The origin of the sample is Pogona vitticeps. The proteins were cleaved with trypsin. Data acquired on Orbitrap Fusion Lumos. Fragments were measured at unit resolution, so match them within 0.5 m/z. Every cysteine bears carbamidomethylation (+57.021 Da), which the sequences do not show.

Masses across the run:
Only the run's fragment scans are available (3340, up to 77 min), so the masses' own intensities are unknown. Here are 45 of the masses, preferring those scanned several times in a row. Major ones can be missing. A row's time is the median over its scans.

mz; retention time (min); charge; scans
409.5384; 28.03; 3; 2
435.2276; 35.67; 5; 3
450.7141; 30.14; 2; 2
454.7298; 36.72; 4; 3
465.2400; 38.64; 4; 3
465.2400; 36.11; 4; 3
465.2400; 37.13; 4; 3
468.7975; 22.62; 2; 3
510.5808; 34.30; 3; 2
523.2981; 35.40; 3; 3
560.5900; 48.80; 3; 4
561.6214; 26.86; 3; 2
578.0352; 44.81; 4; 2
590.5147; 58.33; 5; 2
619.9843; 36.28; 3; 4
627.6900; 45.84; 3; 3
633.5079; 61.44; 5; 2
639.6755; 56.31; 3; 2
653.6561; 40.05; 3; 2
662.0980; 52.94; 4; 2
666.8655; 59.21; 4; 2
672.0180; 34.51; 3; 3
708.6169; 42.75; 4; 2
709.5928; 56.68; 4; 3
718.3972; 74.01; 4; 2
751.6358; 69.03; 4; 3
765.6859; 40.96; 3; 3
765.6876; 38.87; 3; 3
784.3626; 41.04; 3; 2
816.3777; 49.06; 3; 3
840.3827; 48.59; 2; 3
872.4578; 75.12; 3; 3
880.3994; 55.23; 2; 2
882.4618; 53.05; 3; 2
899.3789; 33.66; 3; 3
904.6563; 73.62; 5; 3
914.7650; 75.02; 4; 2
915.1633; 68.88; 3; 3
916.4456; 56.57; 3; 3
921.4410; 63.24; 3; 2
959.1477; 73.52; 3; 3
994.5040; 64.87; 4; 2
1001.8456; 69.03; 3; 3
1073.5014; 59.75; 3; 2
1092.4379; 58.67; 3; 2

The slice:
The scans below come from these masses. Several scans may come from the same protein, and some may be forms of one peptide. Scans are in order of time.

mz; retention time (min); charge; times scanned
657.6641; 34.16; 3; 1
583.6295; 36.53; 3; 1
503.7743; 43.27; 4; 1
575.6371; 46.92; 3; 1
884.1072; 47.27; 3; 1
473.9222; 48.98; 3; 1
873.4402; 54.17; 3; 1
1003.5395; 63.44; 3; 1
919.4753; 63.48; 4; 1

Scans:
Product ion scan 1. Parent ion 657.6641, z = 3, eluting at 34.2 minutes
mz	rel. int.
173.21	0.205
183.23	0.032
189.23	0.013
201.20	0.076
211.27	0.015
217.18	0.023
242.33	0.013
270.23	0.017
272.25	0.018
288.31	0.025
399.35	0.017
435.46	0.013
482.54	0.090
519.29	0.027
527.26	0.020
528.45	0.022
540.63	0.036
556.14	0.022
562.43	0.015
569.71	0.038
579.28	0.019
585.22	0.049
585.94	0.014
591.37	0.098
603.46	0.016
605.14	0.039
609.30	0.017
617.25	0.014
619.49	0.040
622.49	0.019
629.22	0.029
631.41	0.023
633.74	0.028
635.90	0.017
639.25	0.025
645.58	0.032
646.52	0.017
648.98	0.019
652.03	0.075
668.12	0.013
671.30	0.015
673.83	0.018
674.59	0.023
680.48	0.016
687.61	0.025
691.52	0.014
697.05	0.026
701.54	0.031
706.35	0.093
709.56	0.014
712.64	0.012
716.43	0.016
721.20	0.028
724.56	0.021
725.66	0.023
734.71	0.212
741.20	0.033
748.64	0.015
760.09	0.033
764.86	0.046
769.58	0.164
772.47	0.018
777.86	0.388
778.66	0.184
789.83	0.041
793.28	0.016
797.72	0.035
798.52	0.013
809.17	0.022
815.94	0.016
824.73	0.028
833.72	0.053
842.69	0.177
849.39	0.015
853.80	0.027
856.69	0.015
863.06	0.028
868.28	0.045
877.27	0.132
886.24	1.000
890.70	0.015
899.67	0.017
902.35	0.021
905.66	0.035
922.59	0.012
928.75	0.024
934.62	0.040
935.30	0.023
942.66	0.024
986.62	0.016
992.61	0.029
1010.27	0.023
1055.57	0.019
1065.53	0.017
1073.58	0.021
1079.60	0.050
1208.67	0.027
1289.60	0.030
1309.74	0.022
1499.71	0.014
Peptide call: SLSESGTTESSKASHPLPR (high)
From: Nuclear mitotic apparatus protein 1 isoform X1 (NUMA1, A0ABM5FVN3)
Matched peaks:
m/z 173.21: a2
m/z 183.23: b2-H2O
m/z 201.20: b2
m/z 288.31: b3
m/z 482.54: y4
m/z 540.63: y10^2
m/z 591.37: y17^3
m/z 605.14: y11^2
m/z 619.49: y5
m/z 706.35: y6 or y13^2
m/z 734.71: y14^2
m/z 777.86: y15^2
m/z 842.69: y16^2
m/z 877.27: y17-H2O^2
m/z 886.24: y17^2
m/z 905.66: y8
m/z 942.66: y18^2
m/z 992.61: y9
m/z 1079.60: y10
m/z 1208.67: y11
m/z 1309.74: y12

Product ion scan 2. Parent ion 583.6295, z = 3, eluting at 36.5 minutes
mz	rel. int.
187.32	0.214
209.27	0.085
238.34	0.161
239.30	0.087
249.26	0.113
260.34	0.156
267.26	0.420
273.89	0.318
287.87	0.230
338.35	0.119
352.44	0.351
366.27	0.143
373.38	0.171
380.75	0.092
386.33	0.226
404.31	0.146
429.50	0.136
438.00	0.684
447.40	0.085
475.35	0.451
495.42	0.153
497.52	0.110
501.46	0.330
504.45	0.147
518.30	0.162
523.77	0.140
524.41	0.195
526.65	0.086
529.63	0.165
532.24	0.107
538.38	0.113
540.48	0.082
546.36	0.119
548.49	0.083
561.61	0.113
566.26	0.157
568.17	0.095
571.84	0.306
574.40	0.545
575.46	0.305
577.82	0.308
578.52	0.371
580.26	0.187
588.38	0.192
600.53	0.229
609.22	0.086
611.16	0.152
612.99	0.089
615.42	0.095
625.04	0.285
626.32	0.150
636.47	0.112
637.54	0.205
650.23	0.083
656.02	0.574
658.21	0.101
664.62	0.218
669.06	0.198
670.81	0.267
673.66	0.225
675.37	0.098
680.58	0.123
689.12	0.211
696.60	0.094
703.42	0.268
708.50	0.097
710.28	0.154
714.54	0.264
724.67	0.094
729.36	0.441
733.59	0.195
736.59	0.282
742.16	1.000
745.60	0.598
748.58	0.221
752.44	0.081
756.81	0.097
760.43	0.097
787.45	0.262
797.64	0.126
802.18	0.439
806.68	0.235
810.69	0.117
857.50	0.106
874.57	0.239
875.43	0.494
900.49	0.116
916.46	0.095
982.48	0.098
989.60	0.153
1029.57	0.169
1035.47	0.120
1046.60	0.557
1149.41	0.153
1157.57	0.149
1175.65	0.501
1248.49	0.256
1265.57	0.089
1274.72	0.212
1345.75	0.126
Peptide call: HEHAVEGDCNVKLLK (high)
From: Alpha-2-HS-glycoprotein (AHSG, A0A6J0V3W9)
Matched peaks:
m/z 187.32: y3^2
m/z 238.34: b4^2
m/z 260.34: y2
m/z 267.26: b2
m/z 287.87: b5^2
m/z 352.44: b6^2
m/z 373.38: y3
m/z 380.75: b7^2
m/z 404.31: b3
m/z 438.00: y7^2
m/z 475.35: b4
m/z 495.42: y8^2
m/z 501.46: y4
m/z 518.30: b9^2
m/z 523.77: y9^2
m/z 546.36: a5
m/z 574.40: b5
m/z 577.82: precursor-H2O^3
m/z 588.38: y10^2
m/z 600.53: y5
m/z 625.04: b11^2
m/z 673.66: y12^2
m/z 675.37: a6
m/z 689.12: b12^2
m/z 703.42: b6
m/z 714.54: y6
m/z 736.59: b13-H2O^2
m/z 742.16: y13^2
m/z 745.60: b13^2
m/z 760.43: b7
m/z 802.18: b14^2
m/z 806.68: y14^2
m/z 874.57: y7
m/z 875.43: b8
m/z 989.60: y8
m/z 1035.47: b9
m/z 1046.60: y9
m/z 1175.65: y10
m/z 1248.49: b11
m/z 1274.72: y11
m/z 1345.75: y12

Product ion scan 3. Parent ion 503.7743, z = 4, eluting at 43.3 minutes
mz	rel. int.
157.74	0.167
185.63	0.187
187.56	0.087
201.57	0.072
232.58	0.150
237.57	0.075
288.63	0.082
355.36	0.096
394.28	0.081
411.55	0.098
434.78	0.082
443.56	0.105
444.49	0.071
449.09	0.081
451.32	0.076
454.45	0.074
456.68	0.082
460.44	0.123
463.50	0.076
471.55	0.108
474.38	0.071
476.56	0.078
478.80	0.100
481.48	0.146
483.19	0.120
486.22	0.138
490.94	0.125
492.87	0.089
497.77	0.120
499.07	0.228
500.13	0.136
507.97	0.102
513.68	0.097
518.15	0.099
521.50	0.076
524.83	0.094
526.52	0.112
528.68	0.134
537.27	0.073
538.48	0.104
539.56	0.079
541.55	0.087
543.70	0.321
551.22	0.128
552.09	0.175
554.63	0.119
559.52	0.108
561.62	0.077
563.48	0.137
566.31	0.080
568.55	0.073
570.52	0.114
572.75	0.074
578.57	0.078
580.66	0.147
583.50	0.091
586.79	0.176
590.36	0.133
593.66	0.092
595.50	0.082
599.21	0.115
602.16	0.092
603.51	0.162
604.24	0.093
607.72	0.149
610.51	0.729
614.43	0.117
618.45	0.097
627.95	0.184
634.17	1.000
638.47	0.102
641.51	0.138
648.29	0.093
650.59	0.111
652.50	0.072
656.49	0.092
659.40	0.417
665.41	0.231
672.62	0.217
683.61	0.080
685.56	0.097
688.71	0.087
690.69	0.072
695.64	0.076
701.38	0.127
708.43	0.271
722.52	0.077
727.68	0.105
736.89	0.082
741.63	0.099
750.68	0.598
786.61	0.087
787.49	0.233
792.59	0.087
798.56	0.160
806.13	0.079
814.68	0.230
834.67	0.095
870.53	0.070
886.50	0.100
Peptide call: LAAEKGIDLSQVKGTGPDGR (high)
From: Acetyltransferase component of pyruvate dehydrogenase complex (DLAT, A0ABM5EQH7)
Matched peaks:
m/z 507.97: y10^2
m/z 543.70: y16^3
m/z 634.17: y19^3
m/z 659.40: y7
m/z 665.41: y13^2 or b7-H2O
m/z 683.61: b7
m/z 750.68: y15^2
m/z 787.49: y8
m/z 798.56: b8
m/z 814.68: y16^2
m/z 886.50: y9

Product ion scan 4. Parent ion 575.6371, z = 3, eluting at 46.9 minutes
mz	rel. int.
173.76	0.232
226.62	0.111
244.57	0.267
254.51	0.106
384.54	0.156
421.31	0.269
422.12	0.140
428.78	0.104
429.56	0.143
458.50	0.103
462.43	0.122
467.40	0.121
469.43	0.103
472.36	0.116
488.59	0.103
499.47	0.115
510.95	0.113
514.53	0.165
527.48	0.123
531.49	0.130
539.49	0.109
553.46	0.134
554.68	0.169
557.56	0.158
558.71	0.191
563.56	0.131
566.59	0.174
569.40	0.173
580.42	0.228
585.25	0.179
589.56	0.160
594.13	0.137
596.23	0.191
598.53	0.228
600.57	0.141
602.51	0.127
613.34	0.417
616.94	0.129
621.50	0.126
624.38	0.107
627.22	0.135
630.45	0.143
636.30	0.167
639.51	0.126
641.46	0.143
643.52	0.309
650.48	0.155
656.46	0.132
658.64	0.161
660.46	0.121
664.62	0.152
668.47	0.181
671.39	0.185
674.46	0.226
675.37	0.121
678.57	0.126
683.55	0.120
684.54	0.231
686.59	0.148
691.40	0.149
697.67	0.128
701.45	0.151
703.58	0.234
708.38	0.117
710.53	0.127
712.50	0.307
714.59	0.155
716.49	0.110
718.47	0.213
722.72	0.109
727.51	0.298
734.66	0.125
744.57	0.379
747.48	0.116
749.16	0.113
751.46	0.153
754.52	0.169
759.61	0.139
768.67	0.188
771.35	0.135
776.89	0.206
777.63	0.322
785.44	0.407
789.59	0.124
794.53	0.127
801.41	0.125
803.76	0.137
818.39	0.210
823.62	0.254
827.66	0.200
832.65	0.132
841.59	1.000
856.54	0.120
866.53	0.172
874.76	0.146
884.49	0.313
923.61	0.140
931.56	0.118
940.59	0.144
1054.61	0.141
Peptide call: ATVFDHNVPTGQTLPK (high)
From: Alpha-2-HS-glycoprotein (AHSG, A0A6J0V3W9)
Matched peaks:
m/z 421.31: y8^2
m/z 458.50: y4
m/z 643.52: y6
m/z 671.39: b6
m/z 727.51: y13^2 or y7-NH3
m/z 744.57: y7
m/z 785.44: b7
m/z 827.66: y15^2
m/z 841.59: y8
m/z 884.49: b8
m/z 940.59: y9
m/z 1054.61: y10

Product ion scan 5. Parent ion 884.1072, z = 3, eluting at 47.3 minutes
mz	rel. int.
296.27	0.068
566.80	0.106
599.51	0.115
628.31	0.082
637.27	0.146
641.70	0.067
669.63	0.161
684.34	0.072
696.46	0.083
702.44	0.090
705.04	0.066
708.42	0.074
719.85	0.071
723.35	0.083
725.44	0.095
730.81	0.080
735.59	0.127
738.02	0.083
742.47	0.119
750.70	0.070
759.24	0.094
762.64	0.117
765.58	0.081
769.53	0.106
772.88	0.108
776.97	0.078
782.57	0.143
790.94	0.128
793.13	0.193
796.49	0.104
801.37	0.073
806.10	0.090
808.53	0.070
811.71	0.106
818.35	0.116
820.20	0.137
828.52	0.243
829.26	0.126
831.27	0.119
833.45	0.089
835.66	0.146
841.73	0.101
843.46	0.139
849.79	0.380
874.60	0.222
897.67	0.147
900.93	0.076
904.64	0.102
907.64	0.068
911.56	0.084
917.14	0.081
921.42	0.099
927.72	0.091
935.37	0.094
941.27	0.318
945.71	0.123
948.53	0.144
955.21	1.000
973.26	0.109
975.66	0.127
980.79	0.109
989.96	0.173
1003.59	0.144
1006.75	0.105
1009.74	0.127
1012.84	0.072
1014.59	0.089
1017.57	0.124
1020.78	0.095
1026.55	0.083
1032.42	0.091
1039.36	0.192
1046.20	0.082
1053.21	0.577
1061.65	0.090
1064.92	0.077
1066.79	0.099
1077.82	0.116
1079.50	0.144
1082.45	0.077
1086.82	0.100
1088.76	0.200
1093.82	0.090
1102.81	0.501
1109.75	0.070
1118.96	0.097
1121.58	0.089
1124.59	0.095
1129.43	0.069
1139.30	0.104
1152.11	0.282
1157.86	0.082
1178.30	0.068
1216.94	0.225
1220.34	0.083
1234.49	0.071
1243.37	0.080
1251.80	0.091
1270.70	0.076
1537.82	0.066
Peptide call: KRPADEARGSSDGQENPLPVVVEAE (fairly high)
From: Cytochrome b-245 light chain (CYBA, A0A6J0TCW3)
Matched peaks:
m/z 742.47: y7
m/z 793.13: b15^2
m/z 849.79: b16^2
m/z 955.21: b18^2
m/z 1003.59: b19^2
m/z 1053.21: b20^2
m/z 1102.81: b21^2
m/z 1152.11: b22^2
m/z 1216.94: b23^2
m/z 1270.70: b12

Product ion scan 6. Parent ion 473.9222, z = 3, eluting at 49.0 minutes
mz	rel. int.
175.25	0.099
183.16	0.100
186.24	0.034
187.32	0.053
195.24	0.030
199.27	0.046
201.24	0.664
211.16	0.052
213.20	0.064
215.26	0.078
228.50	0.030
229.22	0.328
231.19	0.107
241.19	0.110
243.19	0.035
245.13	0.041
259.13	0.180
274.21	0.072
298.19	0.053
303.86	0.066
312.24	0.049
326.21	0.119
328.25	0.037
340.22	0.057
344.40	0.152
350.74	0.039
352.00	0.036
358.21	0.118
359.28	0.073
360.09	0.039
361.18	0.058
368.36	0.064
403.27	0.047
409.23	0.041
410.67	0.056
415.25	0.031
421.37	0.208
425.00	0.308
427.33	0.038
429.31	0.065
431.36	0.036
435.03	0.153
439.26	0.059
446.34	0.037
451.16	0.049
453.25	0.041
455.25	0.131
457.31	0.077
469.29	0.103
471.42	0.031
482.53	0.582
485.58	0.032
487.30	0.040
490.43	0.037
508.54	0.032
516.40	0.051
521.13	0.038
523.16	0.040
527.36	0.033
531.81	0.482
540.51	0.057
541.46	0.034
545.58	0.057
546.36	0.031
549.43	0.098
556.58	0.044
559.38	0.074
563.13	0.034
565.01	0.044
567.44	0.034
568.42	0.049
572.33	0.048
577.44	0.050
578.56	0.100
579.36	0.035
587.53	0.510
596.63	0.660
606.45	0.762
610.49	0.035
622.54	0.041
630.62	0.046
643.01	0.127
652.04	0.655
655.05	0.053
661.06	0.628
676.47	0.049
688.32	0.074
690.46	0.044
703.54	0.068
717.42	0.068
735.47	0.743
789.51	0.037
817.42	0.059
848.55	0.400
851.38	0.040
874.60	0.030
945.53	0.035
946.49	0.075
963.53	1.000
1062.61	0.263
Peptide call: VEEVDLEGKFVR (high)
From: Lamin isoform X1 (LMNA, A0ABM5F3T8)
Matched peaks:
m/z 175.25: y1
m/z 201.24: a2
m/z 229.22: b2
m/z 274.21: y2
m/z 340.22: b3-H2O
m/z 358.21: b3
m/z 403.27: y3-H2O
m/z 421.37: y3
m/z 425.00: y7^2
m/z 439.26: b4-H2O
m/z 457.31: b4
m/z 482.53: y8^2
m/z 531.81: y9^2
m/z 549.43: y4
m/z 572.33: b5
m/z 587.53: y10-H2O^2
m/z 596.63: y10^2
m/z 606.45: y5
m/z 652.04: y11-H2O^2
m/z 661.06: y11^2
m/z 735.47: y6
m/z 848.55: y7
m/z 963.53: y8
m/z 1062.61: y9

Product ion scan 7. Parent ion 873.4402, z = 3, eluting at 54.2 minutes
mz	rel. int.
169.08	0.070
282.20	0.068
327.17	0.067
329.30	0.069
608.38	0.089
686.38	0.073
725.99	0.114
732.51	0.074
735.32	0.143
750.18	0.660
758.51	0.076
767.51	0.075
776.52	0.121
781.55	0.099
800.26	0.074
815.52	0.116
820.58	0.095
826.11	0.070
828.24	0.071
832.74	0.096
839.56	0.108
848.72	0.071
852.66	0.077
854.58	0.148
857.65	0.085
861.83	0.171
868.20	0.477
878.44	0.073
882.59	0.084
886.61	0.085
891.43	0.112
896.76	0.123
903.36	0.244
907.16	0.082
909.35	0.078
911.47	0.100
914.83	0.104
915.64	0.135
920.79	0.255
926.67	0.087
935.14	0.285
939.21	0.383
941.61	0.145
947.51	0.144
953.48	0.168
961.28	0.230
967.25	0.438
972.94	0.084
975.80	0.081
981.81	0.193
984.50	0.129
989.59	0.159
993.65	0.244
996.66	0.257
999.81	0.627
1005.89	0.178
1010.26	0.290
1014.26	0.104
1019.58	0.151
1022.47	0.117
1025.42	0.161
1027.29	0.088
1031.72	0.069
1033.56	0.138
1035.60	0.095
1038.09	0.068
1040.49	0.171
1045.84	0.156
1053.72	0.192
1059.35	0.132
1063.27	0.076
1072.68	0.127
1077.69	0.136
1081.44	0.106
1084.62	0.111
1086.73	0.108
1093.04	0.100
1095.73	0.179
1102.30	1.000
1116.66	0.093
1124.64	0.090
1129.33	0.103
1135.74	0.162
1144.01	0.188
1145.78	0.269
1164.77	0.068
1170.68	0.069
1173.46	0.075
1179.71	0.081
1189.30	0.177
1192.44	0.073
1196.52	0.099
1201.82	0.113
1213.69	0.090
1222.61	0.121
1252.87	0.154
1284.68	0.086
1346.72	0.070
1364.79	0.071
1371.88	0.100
Peptide call: LGASSPNDAASNATLMSLPGYRPATR (fairly high)
From: Nuclear mitotic apparatus protein 1 isoform X1 (NUMA1, A0ABM5FVN3)
Matched peaks:
m/z 735.32: y21^3
m/z 767.51: y14^2
m/z 820.58: y7
m/z 868.20: y16^2
m/z 903.36: y17^2
m/z 939.21: y18^2
m/z 953.48: b11-H2O
m/z 996.66: y19^2
m/z 1010.26: b21^2
m/z 1053.72: y20^2
m/z 1102.30: y21^2
m/z 1145.78: y22^2
m/z 1189.30: y23^2
m/z 1213.69: b25-H2O^2
m/z 1222.61: b25^2

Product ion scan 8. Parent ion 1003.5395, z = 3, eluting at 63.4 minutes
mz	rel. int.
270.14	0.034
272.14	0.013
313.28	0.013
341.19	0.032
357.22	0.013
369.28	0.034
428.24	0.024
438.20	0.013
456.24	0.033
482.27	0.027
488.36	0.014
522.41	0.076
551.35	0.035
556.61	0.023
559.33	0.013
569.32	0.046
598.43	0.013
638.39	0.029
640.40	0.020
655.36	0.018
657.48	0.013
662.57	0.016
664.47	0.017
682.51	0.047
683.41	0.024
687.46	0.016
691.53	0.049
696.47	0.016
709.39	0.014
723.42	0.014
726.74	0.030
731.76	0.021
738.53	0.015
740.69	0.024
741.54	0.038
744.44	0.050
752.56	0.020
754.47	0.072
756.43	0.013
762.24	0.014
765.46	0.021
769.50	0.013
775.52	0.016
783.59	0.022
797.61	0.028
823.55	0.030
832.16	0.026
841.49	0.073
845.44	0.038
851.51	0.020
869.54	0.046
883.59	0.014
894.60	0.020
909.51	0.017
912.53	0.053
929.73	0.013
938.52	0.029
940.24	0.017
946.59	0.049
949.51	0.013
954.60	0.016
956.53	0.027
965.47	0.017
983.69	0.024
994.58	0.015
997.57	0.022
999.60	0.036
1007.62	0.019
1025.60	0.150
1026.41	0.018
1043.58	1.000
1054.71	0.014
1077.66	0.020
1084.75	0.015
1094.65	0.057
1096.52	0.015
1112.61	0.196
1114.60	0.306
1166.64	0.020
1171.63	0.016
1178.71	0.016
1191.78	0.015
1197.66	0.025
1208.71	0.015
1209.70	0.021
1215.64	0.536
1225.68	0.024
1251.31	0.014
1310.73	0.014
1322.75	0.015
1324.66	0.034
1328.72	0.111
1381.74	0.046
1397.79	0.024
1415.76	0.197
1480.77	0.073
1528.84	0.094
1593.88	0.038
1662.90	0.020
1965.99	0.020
Peptide call: GVDPSKVASALSPDGVLSITAPTTGQAALER (high)
From: Heat shock protein beta-6 (HSPB6, A0A6J0VBQ9)
Matched peaks:
m/z 341.19: a4
m/z 369.28: b4
m/z 428.24: a5
m/z 456.24: b5
m/z 522.41: y10^2
m/z 682.51: b15-H2O^2
m/z 691.53: b15^2
m/z 744.44: y7
m/z 754.47: b8
m/z 797.61: b17^2
m/z 823.55: b9-H2O
m/z 832.16: b18-H2O^2
m/z 841.49: b9
m/z 845.44: y8
m/z 912.53: b10
m/z 946.59: y9
m/z 1025.60: b11
m/z 1026.41: b11 isotope
m/z 1043.58: y10
m/z 1094.65: b12-H2O
m/z 1112.61: b12
m/z 1114.60: y11
m/z 1197.66: y12-H2O
m/z 1209.70: b13
m/z 1215.64: y12
m/z 1225.68: b26^2
m/z 1324.66: b14
m/z 1328.72: y13
m/z 1381.74: b15
m/z 1397.79: y14-H2O
m/z 1415.76: y14
m/z 1480.77: b16
m/z 1528.84: y15
m/z 1593.88: b17
m/z 1662.90: b18-H2O

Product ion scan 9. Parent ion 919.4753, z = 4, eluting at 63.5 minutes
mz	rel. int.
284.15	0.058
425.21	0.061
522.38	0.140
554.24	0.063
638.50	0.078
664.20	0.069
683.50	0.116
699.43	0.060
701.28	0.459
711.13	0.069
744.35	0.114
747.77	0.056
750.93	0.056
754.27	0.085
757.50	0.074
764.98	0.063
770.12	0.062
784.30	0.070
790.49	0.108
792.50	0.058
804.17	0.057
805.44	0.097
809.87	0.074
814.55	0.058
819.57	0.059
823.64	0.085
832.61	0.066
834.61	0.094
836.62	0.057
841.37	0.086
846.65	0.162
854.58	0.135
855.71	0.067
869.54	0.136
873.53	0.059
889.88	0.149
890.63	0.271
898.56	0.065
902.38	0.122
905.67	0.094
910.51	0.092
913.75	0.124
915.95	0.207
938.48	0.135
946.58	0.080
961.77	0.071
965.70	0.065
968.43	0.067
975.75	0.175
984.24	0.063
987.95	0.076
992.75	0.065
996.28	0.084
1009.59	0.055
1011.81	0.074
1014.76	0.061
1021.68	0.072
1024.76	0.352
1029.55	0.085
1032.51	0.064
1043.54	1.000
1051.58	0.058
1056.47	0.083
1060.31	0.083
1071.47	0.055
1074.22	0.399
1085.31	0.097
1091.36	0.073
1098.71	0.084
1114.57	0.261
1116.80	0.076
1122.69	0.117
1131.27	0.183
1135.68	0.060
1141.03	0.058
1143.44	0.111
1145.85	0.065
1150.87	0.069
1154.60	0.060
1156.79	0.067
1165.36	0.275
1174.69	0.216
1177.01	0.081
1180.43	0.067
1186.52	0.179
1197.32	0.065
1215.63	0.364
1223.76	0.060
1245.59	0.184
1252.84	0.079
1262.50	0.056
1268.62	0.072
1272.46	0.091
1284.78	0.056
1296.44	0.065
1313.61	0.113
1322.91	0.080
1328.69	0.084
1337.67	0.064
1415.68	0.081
Compared with scan 8, the neutral mass is about 666.28 Da heavier. Recurring here: that scan's y7, y9, y10, y10^2, y11, y12 and y13. Moved by the same mass, divided by the ion's charge: scan 8's b15^2 to 1024.76 (b20^2 here).
Peptide call: YMM(ox)PKGVDPSKVASALSPDGVLSITAPTTGQAALER (low) / YM(ox)MPKGVDPSKVASALSPDGVLSITAPTTGQAALER (low)
From: Heat shock protein beta-6 (HSPB6, A0A6J0VBQ9)
Matched peaks, assuming the first:
m/z 522.38: y10^2
m/z 683.50: b20^3
m/z 744.35: y7
m/z 754.27: b14^2 or b22^3
m/z 764.98: y15^2
m/z 846.65: b16^2
m/z 854.58: b25^3
m/z 889.88: b17^2
m/z 938.48: b8 or b18^2
m/z 946.58: y9
m/z 992.75: y20^2
m/z 996.28: b19^2
m/z 1024.76: b20^2
m/z 1043.54: y10
m/z 1074.22: b21^2
m/z 1114.57: y11
m/z 1215.63: y12
m/z 1328.69: y13
m/z 1415.68: y14 or b28^2

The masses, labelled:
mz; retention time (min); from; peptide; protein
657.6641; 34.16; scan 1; SLSESGTTESSKASHPLPR; NUMA1
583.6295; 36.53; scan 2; HEHAVEGDCNVKLLK; AHSG
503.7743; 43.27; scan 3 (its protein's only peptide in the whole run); LAAEKGIDLSQVKGTGPDGR; DLAT (rests on one peptide)
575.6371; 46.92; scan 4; ATVFDHNVPTGQTLPK; AHSG
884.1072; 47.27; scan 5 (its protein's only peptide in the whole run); KRPADEARGSSDGQENPLPVVVEAE; CYBA (rests on one peptide)
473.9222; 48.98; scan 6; VEEVDLEGKFVR; LMNA
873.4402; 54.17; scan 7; LGASSPNDAASNATLMSLPGYRPATR; NUMA1
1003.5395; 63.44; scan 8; GVDPSKVASALSPDGVLSITAPTTGQAALER; HSPB6
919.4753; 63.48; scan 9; YMM(ox)PKGVDPSKVASALSPDGVLSITAPTTGQAALER (site uncertain); HSPB6

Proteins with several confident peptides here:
- Scans 1 and 7: 2 peptides of Nuclear mitotic apparatus protein 1 isoform X1 (NUMA1, A0ABM5FVN3). These scans cover residues 1775-1793 and 1906-1931 of its 2167 residues.
- Scans 2 and 4: 2 peptides of Alpha-2-HS-glycoprotein (AHSG, A0A6J0V3W9). These scans cover residues 107-121 and 236-251 of its 351 residues.
- Scans 8 and 9: 2 peptides of Heat shock protein beta-6 (HSPB6, A0A6J0VBQ9). These scans cover residues 121-156 of its 171 residues.